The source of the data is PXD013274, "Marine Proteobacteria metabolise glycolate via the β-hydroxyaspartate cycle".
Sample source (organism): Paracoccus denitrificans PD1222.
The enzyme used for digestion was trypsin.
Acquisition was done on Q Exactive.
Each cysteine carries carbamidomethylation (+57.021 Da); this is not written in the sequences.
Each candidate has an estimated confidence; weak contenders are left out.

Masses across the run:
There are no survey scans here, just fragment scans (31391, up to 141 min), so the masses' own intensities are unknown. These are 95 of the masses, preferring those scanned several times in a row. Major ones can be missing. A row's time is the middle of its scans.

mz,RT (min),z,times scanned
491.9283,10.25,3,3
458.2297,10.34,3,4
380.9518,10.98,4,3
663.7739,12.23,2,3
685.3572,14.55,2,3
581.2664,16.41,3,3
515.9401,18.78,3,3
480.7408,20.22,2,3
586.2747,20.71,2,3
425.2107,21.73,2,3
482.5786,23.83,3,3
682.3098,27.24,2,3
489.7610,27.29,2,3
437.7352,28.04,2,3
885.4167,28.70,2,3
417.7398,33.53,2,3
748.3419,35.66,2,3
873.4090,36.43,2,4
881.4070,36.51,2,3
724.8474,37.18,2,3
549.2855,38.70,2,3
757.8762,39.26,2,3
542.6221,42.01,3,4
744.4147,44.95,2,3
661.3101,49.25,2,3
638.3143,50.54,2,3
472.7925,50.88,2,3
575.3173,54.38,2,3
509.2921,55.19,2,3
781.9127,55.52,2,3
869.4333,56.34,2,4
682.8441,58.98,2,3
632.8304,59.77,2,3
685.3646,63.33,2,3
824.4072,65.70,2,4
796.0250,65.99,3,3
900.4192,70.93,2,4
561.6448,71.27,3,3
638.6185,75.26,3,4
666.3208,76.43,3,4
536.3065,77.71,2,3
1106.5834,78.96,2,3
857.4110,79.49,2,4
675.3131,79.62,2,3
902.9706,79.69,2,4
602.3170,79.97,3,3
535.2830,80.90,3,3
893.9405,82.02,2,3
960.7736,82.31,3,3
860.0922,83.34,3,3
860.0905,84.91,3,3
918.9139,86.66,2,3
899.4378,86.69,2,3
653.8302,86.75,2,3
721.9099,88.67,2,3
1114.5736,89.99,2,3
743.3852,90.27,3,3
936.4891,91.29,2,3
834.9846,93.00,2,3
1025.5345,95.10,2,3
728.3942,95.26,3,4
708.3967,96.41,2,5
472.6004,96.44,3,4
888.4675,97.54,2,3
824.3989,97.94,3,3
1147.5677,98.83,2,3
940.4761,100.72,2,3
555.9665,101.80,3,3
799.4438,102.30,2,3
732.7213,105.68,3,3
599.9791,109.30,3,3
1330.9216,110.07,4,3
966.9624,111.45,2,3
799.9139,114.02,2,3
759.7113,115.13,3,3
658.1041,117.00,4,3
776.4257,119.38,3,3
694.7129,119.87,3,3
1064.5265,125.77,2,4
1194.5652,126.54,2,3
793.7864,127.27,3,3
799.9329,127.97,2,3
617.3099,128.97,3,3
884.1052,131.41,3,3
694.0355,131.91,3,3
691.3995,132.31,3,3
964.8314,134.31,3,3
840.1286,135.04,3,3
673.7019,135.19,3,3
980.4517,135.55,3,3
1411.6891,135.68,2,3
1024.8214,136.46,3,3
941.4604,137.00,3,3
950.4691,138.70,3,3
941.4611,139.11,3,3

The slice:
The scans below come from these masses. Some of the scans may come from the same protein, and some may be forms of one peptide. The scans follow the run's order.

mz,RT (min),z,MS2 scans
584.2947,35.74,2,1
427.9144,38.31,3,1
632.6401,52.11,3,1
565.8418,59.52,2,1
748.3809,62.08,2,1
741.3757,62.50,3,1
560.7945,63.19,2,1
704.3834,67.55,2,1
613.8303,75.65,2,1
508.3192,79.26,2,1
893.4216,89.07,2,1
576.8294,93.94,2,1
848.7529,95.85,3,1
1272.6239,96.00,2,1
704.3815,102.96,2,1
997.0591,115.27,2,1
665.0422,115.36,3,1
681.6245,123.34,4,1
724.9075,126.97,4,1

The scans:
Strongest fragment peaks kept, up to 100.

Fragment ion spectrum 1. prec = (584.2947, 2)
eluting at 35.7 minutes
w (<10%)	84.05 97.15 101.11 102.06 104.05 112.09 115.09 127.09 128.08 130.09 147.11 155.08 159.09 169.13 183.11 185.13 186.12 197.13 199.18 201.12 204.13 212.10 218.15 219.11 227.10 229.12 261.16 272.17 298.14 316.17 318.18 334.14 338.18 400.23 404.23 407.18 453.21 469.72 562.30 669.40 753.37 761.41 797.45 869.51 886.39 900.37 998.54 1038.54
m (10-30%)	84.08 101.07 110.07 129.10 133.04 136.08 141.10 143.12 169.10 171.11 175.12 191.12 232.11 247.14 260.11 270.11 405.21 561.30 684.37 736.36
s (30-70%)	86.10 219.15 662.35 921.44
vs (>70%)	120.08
Peaks accounted for: 147.11 is y1 | 204.13 is y2 | 261.16 is y3 | 318.18 is y4 | 405.21 is y5 | 561.30 is y7 | 662.35 is y8 | 761.41 is y9 | 921.44 is y10 | 247.14 is b2 | 407.18 is b3 | 129.10 is y1-18 | 130.09 is y1-17 | 186.12 is y2-18 | 219.15 is a2 | 84.08 is imm. K-17 | 101.11 is imm. K | 120.08 is imm. F | 133.04 is imm. C(cam)
Top candidate: FVCVTGVSGGGK
Chance of being right: 99%

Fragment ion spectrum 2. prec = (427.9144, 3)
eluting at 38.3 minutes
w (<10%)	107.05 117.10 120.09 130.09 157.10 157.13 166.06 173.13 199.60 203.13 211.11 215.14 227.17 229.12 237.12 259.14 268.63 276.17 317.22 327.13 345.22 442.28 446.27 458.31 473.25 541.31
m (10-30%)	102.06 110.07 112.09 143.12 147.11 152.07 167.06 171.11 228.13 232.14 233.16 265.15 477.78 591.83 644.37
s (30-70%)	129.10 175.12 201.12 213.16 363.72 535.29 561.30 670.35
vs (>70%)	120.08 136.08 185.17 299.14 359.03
Peaks accounted for: 175.12 is y1 | 232.14 is y2 | 345.22 is y3 | 442.28 is y4 | 363.72 is y6^2+ | 477.78 is y8^2+ | 535.29 is y9^2+ | 591.83 is y10^2+ | 213.16 is b2 | 185.17 is a2 | 112.09 is imm. R-17
Top candidate: VIDIDQRPIGR
Chance of being right: 99%

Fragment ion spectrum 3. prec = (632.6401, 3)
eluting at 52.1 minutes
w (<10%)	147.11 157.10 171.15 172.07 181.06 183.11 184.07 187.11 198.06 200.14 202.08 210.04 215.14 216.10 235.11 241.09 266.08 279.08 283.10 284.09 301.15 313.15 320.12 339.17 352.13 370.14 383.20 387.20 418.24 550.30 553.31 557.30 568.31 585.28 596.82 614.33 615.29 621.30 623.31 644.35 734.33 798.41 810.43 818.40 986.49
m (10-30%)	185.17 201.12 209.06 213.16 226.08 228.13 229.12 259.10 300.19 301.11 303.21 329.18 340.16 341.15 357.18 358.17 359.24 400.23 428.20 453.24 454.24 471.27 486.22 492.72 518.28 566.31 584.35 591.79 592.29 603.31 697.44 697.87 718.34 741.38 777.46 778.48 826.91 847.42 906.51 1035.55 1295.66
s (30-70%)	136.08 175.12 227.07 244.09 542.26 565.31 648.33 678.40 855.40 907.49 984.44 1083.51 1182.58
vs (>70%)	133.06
Peaks accounted for: 175.12 is y1 | 359.24 is y3 | 603.31 is y5 | 718.34 is y6 | 855.40 is y7 | 428.20 is y7^2+ | 984.44 is y8 | 492.72 is y8^2+ | 1083.51 is y9 | 542.26 is y9^2+ | 1182.58 is y10 | 591.79 is y10^2+ | 1295.66 is y11 | 648.33 is y11^2+ | 697.87 is y12^2+ | 741.38 is y13^2+ | 798.41 is y14^2+ | 826.91 is y15^2+ | 244.09 is b2 | 301.11 is b3 | 818.40 is y15-17^2+ | 226.08 is b2-18 | 227.07 is b2-17 | 283.10 is b3-18 | 284.09 is b3-17 | 216.10 is a2 | 172.07 is GN internal | 184.07 is NS-18 internal | 185.17 is VL-28 internal | 187.11 is SV internal | 201.12 is VE-28 internal | 202.08 is NS internal | 213.16 is VL internal | 229.12 is VE internal | 241.09 is GNS-18 internal | 259.10 is GNS internal | 300.19 is SVL internal | 301.15 is NSV internal
Top candidate: DQGNSVLVVEHDEDAIR
Chance of being right: 99%

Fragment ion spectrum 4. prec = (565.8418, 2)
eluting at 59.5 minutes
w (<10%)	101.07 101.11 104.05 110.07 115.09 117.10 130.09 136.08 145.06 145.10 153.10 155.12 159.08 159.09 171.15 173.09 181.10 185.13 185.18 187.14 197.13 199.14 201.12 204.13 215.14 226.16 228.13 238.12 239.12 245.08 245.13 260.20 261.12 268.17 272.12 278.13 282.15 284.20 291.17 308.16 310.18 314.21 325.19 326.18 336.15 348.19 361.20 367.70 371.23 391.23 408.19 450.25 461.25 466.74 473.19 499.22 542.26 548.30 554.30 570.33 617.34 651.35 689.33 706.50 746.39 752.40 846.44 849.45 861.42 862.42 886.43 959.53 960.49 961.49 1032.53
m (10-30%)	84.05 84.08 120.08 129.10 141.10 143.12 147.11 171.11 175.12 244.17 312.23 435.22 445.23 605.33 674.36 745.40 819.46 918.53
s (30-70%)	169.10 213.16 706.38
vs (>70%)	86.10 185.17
Peaks accounted for: 147.11 is y1 | 204.13 is y2 | 291.17 is y3 | 348.19 is y4 | 435.22 is y5 | 548.30 is y6 | 605.33 is y7 | 706.38 is y8 | 819.46 is y9 | 918.53 is y10 | 213.16 is b2 | 312.23 is b3 | 129.10 is y1-18 | 130.09 is y1-17 | 185.17 is a2 | 143.12 is GL-28 internal | 145.06 is SG internal | 159.08 is TG internal | 171.11 is GL internal | 171.15 is VV-28 internal | 187.14 is IT-28 internal | 197.13 is IT-18 internal | 199.14 is VV internal | 201.12 is LS internal | 215.14 is IT internal | 314.21 is VIT internal | 371.23 is VITG internal | 84.08 is imm. K-17 | 86.10 is imm. L/I | 101.11 is imm. K
Top candidate: LVVITGLSGSGK
Chance of being right: 99%

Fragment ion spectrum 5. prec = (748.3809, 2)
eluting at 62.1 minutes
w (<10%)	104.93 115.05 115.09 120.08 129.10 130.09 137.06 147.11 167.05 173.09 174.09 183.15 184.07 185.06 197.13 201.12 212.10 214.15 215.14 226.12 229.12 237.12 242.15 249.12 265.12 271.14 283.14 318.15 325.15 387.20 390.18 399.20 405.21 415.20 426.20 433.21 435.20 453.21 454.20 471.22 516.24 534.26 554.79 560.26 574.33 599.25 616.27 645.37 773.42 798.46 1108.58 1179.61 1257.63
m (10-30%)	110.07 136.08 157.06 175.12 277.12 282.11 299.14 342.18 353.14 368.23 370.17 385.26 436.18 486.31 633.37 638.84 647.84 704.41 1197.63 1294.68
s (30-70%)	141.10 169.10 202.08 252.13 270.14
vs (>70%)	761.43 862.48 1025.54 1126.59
Peaks accounted for: 175.12 is y1 | 385.26 is y3 | 486.31 is y4 | 633.37 is y5 | 704.41 is y6 | 761.43 is y7 | 862.48 is y8 | 1025.54 is y9 | 1126.59 is y10 | 1197.63 is y11 | 1294.68 is y12 | 647.84 is y12^2+ | 202.08 is b2 | 299.14 is b3 | 370.17 is b4 | 471.22 is b5 | 368.23 is y3-17 | 1108.58 is y10-18 | 554.79 is y10-18^2+ | 1179.61 is y11-18 | 638.84 is y12-18^2+ | 184.07 is b2-18 | 185.06 is b2-17 | 282.11 is b3-17 | 353.14 is b4-17 | 453.21 is b5-18 | 454.20 is b5-17 | 616.27 is b6-18 | 174.09 is a2 | 271.14 is a3 | 342.18 is a4 | 141.10 is PA-28 internal | 169.10 is PA internal | 173.09 is AT internal | 212.10 is NP internal | 237.12 is TY-28 internal | 249.12 is FT internal | 252.13 is PAT-18 internal | 265.12 is TY internal | 270.14 is PAT internal | 283.14 is NPA internal | 433.21 is PATY internal | 534.26 is PATYT internal | 120.08 is imm. F | 136.08 is imm. Y
Top candidate: SNPATYTGAFTPIR
Chance of being right: 99%

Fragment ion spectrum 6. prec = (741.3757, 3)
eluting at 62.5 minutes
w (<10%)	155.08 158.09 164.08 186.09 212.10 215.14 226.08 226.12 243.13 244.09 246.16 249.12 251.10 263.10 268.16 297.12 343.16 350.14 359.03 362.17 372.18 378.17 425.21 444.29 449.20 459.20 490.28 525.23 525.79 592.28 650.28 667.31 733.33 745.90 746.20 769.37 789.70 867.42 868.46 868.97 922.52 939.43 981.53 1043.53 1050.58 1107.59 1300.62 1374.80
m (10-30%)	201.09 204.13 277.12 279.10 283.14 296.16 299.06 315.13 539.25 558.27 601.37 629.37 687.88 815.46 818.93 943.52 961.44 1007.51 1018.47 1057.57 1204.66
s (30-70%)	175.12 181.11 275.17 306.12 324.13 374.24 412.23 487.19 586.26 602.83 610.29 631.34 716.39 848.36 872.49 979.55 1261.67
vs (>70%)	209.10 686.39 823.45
Peaks accounted for: 175.12 is y1 | 246.16 is y2 | 444.29 is y4 | 629.37 is y6 | 686.39 is y7 | 823.45 is y8 | 412.23 is y8^2+ | 922.52 is y9 | 979.55 is y10 | 490.28 is y10^2+ | 1050.58 is y11 | 525.79 is y11^2+ | 1107.59 is y12 | 1204.66 is y13 | 602.83 is y13^2+ | 1261.67 is y14 | 631.34 is y14^2+ | 687.88 is y15^2+ | 818.93 is y17^2+ | 868.46 is y18^2+ | 1007.51 is y20^2+ | 209.10 is b2 | 324.13 is b3 | 487.19 is b4 | 586.26 is b5 | 733.33 is b6 | 848.36 is b7 | 961.44 is b8 | 1018.47 is b9 | 558.27 is b10^2+ | 1300.62 is b13 | 158.09 is y1-17 | 306.12 is b3-18 | 181.11 is a2 | 459.20 is a4 | 155.08 is GP internal | 186.09 is GQ internal | 212.10 is GPG internal | 226.12 is PGA internal | 251.10 is DY-28 internal | 263.10 is FD internal | 268.16 is IGP internal | 279.10 is DY internal | 283.14 is GPGA internal | 362.17 is VFD internal | 378.17 is DYV internal | 449.20 is ADYV internal | 525.23 is DYVF internal | 868.97 is y18^2+ isotope
Top candidate: HADYVFDIGPGAGVHGGQVVAR
Chance of being right: 99%

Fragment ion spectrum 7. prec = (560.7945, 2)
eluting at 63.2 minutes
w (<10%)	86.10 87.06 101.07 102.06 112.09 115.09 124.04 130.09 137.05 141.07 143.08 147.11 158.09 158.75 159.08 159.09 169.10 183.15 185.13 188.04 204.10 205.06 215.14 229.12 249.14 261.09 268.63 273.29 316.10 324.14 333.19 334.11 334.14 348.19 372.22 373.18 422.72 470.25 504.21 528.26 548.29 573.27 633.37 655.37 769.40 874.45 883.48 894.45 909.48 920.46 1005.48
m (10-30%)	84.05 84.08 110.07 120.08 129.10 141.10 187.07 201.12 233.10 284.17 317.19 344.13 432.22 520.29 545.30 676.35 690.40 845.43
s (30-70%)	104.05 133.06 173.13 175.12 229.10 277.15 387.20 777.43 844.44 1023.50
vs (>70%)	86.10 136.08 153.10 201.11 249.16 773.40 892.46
Peaks accounted for: 175.12 is y1 | 317.19 is y3 | 432.22 is y4 | 545.30 is y5 | 676.35 is y6 | 773.40 is y7 | 387.20 is y7^2+ | 844.44 is y8 | 422.72 is y8^2+ | 277.15 is b2 | 348.19 is b3 | 158.09 is y1-17 | 249.16 is a2 | 115.09 is AA-28 internal | 141.10 is AP-28 internal | 143.08 is AA internal | 159.08 is DA-28 internal | 169.10 is AP internal | 185.13 is LA internal | 187.07 is DA internal | 201.11 is PM-28 internal | 201.12 is LD-28 internal | 229.10 is PM internal | 229.12 is LD internal | 86.10 is imm. L/I | 104.05 is imm. M | 112.09 is imm. R-17 | 136.08 is imm. Y
Top candidate: YLAPMLDAAR
Chance of being right: 99%

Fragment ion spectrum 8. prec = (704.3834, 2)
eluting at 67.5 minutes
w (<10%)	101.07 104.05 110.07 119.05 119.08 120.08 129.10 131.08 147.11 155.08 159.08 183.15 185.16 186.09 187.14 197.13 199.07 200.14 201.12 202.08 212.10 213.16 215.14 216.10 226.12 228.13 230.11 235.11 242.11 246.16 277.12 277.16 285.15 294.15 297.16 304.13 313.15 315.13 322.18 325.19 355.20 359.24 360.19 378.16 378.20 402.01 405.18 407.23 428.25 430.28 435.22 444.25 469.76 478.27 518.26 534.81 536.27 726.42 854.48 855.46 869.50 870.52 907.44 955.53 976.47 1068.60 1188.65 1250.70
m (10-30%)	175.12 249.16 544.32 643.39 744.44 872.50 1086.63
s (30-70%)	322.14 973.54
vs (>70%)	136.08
Peaks accounted for: 175.12 is y1 | 246.16 is y2 | 359.24 is y3 | 430.28 is y4 | 544.32 is y5 | 643.39 is y6 | 744.44 is y7 | 872.50 is y8 | 973.54 is y9 | 1086.63 is y10 | 159.08 is b2 | 322.14 is b3 | 435.22 is b4 | 536.27 is b5 | 726.42 is y7-18 | 854.48 is y8-18 | 855.46 is y8-17 | 955.53 is y9-18 | 478.27 is y9-18^2+ | 534.81 is y10-18^2+ | 304.13 is b3-18 | 518.26 is b5-18 | 131.08 is a2 | 294.15 is a3 | 407.23 is a4 | 186.09 is NA internal | 187.14 is LT-28 internal | 197.13 is LT-18 internal | 201.12 is TV internal | 212.10 is TQ-18 internal | 215.14 is LT internal | 230.11 is TQ internal | 235.11 is AY internal | 249.16 is YL-28 internal | 277.16 is YL internal | 285.15 is VNA internal | 360.19 is YLT-18 internal | 378.20 is YLT internal | 101.07 is imm. Q | 136.08 is imm. Y
Top candidate: SAYLTQTVNALAR
Chance of being right: 99%

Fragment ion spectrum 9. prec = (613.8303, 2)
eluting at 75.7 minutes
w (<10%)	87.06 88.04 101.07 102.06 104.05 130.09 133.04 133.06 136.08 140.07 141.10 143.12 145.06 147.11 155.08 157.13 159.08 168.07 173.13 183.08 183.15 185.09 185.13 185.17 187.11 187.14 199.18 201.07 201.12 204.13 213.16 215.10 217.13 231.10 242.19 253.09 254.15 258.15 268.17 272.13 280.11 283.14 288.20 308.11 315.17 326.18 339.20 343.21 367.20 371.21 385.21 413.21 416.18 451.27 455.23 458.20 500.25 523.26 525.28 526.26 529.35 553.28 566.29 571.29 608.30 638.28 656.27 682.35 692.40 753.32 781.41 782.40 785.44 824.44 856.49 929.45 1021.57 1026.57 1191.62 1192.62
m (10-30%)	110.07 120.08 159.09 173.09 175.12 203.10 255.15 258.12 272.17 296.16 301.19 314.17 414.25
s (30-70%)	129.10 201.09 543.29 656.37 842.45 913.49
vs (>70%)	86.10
Peaks accounted for: 175.12 is y1 | 272.17 is y2 | 343.21 is y3 | 414.25 is y4 | 543.29 is y5 | 656.37 is y6 | 842.45 is y7 | 913.49 is y8 | 1026.57 is y9 | 201.09 is b2 | 314.17 is b3 | 385.21 is b4 | 571.29 is b5 | 255.15 is y2-17 | 326.18 is y3-17 | 525.28 is y5-18 | 526.26 is y5-17 | 824.44 is y7-18 | 413.21 is y7-17^2+ | 183.08 is b2-18 | 296.16 is b3-18 | 367.20 is b4-18 | 553.28 is b5-18 | 102.06 is a1 | 173.09 is a2 | 157.13 is AL-28 internal | 185.13 is AL internal | 258.12 is AW internal | 272.13 is EAA internal | 371.21 is LAW internal | 500.25 is AWIE internal | 86.10 is imm. L/I | 159.09 is imm. W
Top candidate: EALAWIEAAPR
Chance of being right: 99%

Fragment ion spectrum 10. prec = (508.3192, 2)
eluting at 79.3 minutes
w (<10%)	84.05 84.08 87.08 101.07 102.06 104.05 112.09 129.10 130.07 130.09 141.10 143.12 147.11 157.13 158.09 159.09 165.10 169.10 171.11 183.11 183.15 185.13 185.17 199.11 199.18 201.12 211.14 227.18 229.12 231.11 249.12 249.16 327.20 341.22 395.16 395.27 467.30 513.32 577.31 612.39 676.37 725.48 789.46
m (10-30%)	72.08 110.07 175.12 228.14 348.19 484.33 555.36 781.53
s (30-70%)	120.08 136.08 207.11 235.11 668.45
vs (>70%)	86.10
Peaks accounted for: 175.12 is y1 | 484.33 is y4 | 555.36 is y5 | 668.45 is y6 | 781.53 is y7 | 235.11 is b2 | 348.19 is b3 | 158.09 is y1-17 | 467.30 is y4-17 | 207.11 is a2 | 141.10 is AP-28 internal | 157.13 is LA-28 internal | 169.10 is AP internal | 183.15 is PI-28 internal | 185.13 is LA internal | 199.18 is LL-28 internal | 211.14 is PI internal | 227.18 is LL internal | 395.27 is LLAP internal | 72.08 is imm. V | 86.10 is imm. L/I | 112.09 is imm. R-17 | 136.08 is imm. Y
Top candidate: AYLLAPIVR
Chance of being right: 99%

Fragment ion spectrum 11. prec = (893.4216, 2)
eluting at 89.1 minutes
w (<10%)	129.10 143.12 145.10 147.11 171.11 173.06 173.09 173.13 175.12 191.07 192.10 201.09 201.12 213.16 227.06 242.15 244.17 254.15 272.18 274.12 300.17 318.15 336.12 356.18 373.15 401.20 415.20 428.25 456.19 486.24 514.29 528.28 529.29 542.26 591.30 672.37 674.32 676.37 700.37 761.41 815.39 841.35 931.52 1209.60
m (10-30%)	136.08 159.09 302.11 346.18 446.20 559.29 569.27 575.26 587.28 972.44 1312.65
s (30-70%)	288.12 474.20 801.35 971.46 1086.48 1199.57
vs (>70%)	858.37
Peaks accounted for: 175.12 is y1 | 346.18 is y4 | 575.26 is y7 | 801.35 is y9 | 858.37 is y10 | 971.46 is y11 | 1086.48 is y12 | 1199.57 is y13 | 1312.65 is y14 | 173.09 is b2 | 288.12 is b3 | 474.20 is b4 | 587.28 is b5 | 700.37 is b6 | 815.39 is b7 | 841.35 is y10-17 | 456.19 is b4-18 | 569.27 is b5-18 | 145.10 is a2 | 446.20 is a4 | 559.29 is a5 | 672.37 is a6 | 143.12 is IG-28 internal | 171.11 is IG internal | 173.06 is GD internal | 272.18 is WI-28 internal | 274.12 is DW-28 internal | 300.17 is WI internal | 302.11 is DW internal | 373.15 is ADW internal | 415.20 is DWI internal | 486.24 is ADWI internal | 528.28 is DWII internal | 159.09 is imm. W
Top candidate: TADWIIDIGPEGGDGGGR
Chance of being right: 99%

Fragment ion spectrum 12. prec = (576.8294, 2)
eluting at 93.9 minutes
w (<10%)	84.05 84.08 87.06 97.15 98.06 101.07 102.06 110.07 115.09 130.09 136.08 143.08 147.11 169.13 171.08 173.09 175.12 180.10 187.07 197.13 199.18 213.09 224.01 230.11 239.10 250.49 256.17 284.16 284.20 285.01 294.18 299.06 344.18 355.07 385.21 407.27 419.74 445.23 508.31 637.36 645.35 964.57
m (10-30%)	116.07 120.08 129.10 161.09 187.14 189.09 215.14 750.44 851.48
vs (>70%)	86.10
Peaks accounted for: 147.11 is y1 | 294.18 is y2 | 407.27 is y3 | 508.31 is y4 | 637.36 is y5 | 750.44 is y6 | 851.48 is y7 | 964.57 is y8 | 189.09 is b2 | 645.35 is b6 | 129.10 is y1-18 | 130.09 is y1-17 | 171.08 is b2-18 | 284.16 is b3-18 | 385.21 is b4-18 | 161.09 is a2 | 187.14 is TL-28 internal | 197.13 is TL-18 internal | 215.14 is TL internal | 344.18 is TIE internal | 445.23 is TIET internal | 84.05 is imm. E-18 | 84.08 is imm. K-17 | 86.10 is imm. L/I | 102.06 is imm. E | 120.08 is imm. F
Top candidate: STLTIETLFK
Chance of being right: 99%

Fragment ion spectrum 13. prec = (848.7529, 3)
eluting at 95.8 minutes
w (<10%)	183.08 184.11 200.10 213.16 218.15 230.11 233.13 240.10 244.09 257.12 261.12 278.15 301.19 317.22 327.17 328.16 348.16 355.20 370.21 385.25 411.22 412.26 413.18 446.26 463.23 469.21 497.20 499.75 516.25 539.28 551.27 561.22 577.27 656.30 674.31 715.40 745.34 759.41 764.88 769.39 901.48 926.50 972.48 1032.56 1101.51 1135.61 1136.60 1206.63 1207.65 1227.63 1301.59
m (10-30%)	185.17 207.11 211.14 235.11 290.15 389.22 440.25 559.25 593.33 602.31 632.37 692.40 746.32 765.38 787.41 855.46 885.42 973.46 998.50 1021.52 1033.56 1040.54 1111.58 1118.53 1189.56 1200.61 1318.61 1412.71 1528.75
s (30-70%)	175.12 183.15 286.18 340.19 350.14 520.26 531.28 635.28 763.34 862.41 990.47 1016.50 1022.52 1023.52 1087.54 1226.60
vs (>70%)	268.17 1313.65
Peaks accounted for: 175.12 is y1 | 290.15 is y2 | 389.22 is y3 | 520.26 is y4 | 635.28 is y5 | 763.34 is y6 | 862.41 is y7 | 990.47 is y8 | 1118.53 is y9 | 1189.56 is y10 | 1318.61 is y11 | 1528.75 is y13 | 764.88 is y13^2+ | 230.11 is b3 | 327.17 is b4 | 577.27 is b6 | 674.31 is b7 | 1016.50 is b11 | 746.32 is y6-17 | 1101.51 is y9-17 | 1301.59 is y11-17 | 559.25 is b6-18 | 656.30 is b7-18 | 885.42 is b10-18 | 998.50 is b11-18 | 268.17 is GLP internal | 328.16 is AQQ internal | 340.19 is PIE internal | 348.16 is PYS internal | 411.22 is PIEA internal | 440.25 is PATGL internal | 516.25 is PYSPA internal | 539.28 is PIEAQ internal | 765.38 is y13^2+ isotope
Top candidate: AGTPYSPATGLPIEAQQVQDMVDR
Chance of being right: 99%
Likely co-fragmented peptide: ATLVSDANAYVFEVAK, 2+, precursor 849.44. Ions: 218.15 is y2 | 286.18 is b3 | 317.22 is y3 | 385.25 is b4 | 446.26 is y4 | 593.33 is y5 | 692.40 is y6 | 855.46 is y7 | 926.50 is y8 | 1040.54 is y9 | 1111.58 is y10 | 1313.65 is y12 | 1412.71 is y13

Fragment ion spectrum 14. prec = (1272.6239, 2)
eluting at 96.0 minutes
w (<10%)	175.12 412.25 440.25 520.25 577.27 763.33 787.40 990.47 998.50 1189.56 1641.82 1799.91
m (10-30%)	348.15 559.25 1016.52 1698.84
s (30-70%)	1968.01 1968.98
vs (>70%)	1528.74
Same neutral mass as scan 13, at another charge and at about the same time. Shared peaks include scan 13's b6, b11, y1, y4, y6, y8, y10 and y13.
Peaks accounted for: 175.12 is y1 | 520.25 is y4 | 763.33 is y6 | 990.47 is y8 | 1189.56 is y10 | 1528.74 is y13 | 1641.82 is y14 | 1698.84 is y15 | 1799.91 is y16 | 1968.01 is y18 | 577.27 is b6 | 1016.52 is b11 | 559.25 is b6-18 | 998.50 is b11-18 | 348.15 is PYS internal | 440.25 is PATGL internal
Top candidate: AGTPYSPATGLPIEAQQVQDMVDR
Chance of being right: 90%

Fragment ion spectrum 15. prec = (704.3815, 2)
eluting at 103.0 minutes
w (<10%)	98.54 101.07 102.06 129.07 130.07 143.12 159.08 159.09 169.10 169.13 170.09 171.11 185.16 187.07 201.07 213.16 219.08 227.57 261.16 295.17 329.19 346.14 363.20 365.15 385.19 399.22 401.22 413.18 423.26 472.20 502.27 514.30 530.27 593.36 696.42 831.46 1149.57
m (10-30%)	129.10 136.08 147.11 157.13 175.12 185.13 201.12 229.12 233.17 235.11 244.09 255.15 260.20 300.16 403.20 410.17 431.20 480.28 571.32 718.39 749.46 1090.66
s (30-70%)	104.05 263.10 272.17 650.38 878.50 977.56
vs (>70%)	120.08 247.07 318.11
Peaks accounted for: 147.11 is y1 | 260.20 is y2 | 423.26 is y3 | 480.28 is y4 | 593.36 is y5 | 650.38 is y6 | 749.46 is y7 | 878.50 is y8 | 977.56 is y9 | 1090.66 is y10 | 247.07 is b2 | 318.11 is b3 | 431.20 is b4 | 530.27 is b5 | 129.10 is y1-18 | 413.18 is b4-18 | 219.08 is a2 | 403.20 is a4 | 502.27 is a5 | 143.12 is GL-28 internal | 157.13 is AL-28 internal | 159.08 is DA-28 internal | 171.11 is GL internal | 185.13 is AL internal | 185.16 is LV-28 internal | 187.07 is DA internal | 201.12 is VE-28 internal | 213.16 is LV internal | 229.12 is VE internal | 300.16 is DAL internal | 399.22 is DALV internal | 102.06 is imm. E | 104.05 is imm. M | 136.08 is imm. Y
Top candidate: MDALVEVGLGYIK
Chance of being right: 99%

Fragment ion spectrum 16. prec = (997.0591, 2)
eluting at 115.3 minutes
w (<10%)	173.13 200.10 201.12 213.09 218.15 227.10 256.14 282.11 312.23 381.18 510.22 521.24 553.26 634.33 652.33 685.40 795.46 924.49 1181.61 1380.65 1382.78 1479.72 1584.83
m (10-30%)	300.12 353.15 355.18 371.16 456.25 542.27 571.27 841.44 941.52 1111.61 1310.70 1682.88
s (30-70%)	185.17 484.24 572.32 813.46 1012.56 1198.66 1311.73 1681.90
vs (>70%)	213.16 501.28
Peaks accounted for: 218.15 is y2 | 501.28 is y4 | 572.32 is y5 | 685.40 is y6 | 813.46 is y8 | 941.52 is y9 | 1012.56 is y10 | 1111.61 is y11 | 1198.66 is y12 | 1311.73 is y13 | 1382.78 is y14 | 1584.83 is y16 | 1681.90 is y17 | 841.44 is y17^2+ | 213.16 is b2 | 312.23 is b3 | 795.46 is b8 | 201.12 is y2-17 | 924.49 is y9-17 | 1181.61 is y12-17 | 185.17 is a2 | 200.10 is AQ internal | 213.09 is PD internal | 282.11 is PDS-18 internal | 300.12 is PDS internal | 355.18 is APW internal | 371.16 is PDSA internal | 484.24 is PDSAL internal | 571.27 is PDSALS internal
Top candidate: LVVPDSALSVAQGAIAPWAK
Chance of being right: 99%

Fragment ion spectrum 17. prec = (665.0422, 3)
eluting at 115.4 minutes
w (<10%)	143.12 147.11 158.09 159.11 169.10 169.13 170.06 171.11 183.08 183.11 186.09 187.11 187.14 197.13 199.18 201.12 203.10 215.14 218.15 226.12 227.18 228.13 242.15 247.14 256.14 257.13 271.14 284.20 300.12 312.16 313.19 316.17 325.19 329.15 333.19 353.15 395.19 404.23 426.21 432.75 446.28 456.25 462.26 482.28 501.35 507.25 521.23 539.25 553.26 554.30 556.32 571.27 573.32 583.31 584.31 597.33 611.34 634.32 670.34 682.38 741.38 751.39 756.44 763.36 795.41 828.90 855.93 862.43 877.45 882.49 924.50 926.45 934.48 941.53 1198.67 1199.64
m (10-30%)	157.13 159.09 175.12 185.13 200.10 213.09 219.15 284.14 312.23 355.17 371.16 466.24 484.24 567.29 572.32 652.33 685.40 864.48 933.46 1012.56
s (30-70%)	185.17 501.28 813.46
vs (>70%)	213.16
The same neutral mass as scan 16, in a different charge state and at about the same time. Shared peaks include scan 16's y2, y4, y5, y6, y8, y9, y10 and y12.
Peaks accounted for: 147.11 is y1 | 218.15 is y2 | 404.23 is y3 | 501.28 is y4 | 572.32 is y5 | 685.40 is y6 | 756.44 is y7 | 813.46 is y8 | 941.53 is y9 | 1012.56 is y10 | 556.32 is y11^2+ | 1198.67 is y12 | 213.16 is b2 | 312.23 is b3 | 611.34 is b6 | 682.38 is b7 | 882.49 is b9 | 201.12 is y2-17 | 924.50 is y9-17 | 864.48 is b9-18 | 185.17 is a2 | 143.12 is VA-28 internal | 157.13 is AL-28 internal | 158.09 is QG-28 internal | 159.11 is SV-28 internal | 169.10 is AP internal | 169.13 is VP-28 internal | 171.11 is VA internal | 185.13 is AL internal | 186.09 is QG internal | 187.11 is SV internal | 197.13 is VP internal | 200.10 is AQ internal | 213.09 is PD internal | 242.15 is GAI internal | 256.14 is PW-28 internal | 257.13 is AQG internal | 284.14 is PW internal | 300.12 is PDS internal | 312.16 is VPD internal | 313.19 is GAIA internal | 355.17 is APW internal | 371.16 is PDSA internal | 484.24 is PDSAL internal | 571.27 is PDSALS internal | 159.09 is imm. W
Top candidate: LVVPDSALSVAQGAIAPWAK
Chance of being right: 99%

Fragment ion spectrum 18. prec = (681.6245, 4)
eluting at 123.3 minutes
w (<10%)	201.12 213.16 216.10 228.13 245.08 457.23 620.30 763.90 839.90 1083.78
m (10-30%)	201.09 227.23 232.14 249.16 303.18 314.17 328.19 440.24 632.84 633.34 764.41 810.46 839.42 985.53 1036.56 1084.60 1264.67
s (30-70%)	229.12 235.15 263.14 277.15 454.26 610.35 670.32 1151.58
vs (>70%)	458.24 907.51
Peaks accounted for: 303.18 is y2 | 440.24 is y3 | 610.35 is y5 | 810.46 is y7 | 907.51 is y8 | 454.26 is y8^2+ | 1036.56 is y9 | 1151.58 is y10 | 1264.67 is y11 | 632.84 is y11^2+ | 763.90 is y13^2+ | 985.53 is b11 | 1084.60 is b12 | 201.12 is SI internal | 213.16 is VL internal | 216.10 is SQ internal | 229.12 is LD internal | 235.15 is YV-28 internal | 245.08 is DE internal | 249.16 is LY-28 internal | 263.14 is YV internal | 277.15 is LY internal | 328.19 is VLD internal | 457.23 is VLDE internal | 764.41 is y13^2+ isotope
Top candidate: LASQIGSGLTGVLYVLDEPSIGLHQR
Chance of being right: 90%

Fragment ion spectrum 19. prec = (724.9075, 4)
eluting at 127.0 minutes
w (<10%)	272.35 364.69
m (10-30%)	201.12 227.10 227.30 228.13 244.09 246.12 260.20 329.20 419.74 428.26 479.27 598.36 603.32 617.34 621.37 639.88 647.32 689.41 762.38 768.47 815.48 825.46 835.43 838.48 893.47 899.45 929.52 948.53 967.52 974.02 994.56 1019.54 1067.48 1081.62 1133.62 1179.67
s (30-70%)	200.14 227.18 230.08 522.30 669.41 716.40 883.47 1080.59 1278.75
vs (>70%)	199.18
Peaks accounted for: 260.20 is y2 | 838.48 is y7 | 419.74 is y7^2+ | 967.52 is y8 | 1080.59 is y9 | 1179.67 is y10 | 1278.75 is y11 | 639.88 is y11^2+ | 689.41 is y12^2+ | 825.46 is y15^2+ | 227.18 is b2 | 199.18 is a2
Top candidate: LLEVLHSLVDQGNTVVVIEHNLDVIK
Chance of being right: 90%
Likely co-fragmented peptide: DGGFPPFNM(+15.99)DPVDFVALYR, 3+, precursor 725.01. Ions: 230.08 is b3 | 522.30 is y4 | 621.37 is y5 | 883.47 is y7

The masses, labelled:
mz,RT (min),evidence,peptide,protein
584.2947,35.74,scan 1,FVCVTGVSGGGK,uvrA
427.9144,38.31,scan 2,VIDIDQRPIGR,uvrA
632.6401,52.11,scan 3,DQGNSVLVVEHDEDAIR,uvrA
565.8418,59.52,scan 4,LVVITGLSGSGK,uvrA
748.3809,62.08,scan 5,SNPATYTGAFTPIR,uvrA
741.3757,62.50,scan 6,HADYVFDIGPGAGVHGGQVVAR,uvrA
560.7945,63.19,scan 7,YLAPMLDAAR,uvrA
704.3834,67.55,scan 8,SAYLTQTVNALAR,uvrA
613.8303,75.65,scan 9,EALAWIEAAPR,uvrA
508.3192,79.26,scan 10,AYLLAPIVR,uvrA
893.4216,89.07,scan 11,TADWIIDIGPEGGDGGGR,uvrA
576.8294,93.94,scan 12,STLTIETLFK,uvrA
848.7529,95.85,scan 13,AGTPYSPATGLPIEAQQVQDMVDR,uvrA
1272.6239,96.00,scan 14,AGTPYSPATGLPIEAQQVQDMVDR,uvrA
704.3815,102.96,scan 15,MDALVEVGLGYIK,uvrA
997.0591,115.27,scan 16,LVVPDSALSVAQGAIAPWAK,uvrA
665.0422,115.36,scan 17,LVVPDSALSVAQGAIAPWAK,uvrA
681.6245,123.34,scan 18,LASQIGSGLTGVLYVLDEPSIGLHQR,uvrA
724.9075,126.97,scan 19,LLEVLHSLVDQGNTVVVIEHNLDVIK,uvrA

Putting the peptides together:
- Scans 1, 2, 3, 4, 5, 6, 7, 8, 9, 10, 11, 12, 13, 14, 15, 16, 17, 18 and 19: 17 peptides of UvrABC system protein A (uvrA, A1B4A0). These scans cover residues 28-39, 117-140, 150-158, 303-322, 325-337, 448-458, 509-534, 548-586, 646-667, 695-705, 709-722, 820-832, 881-924 and 945-954 of its 959 residues.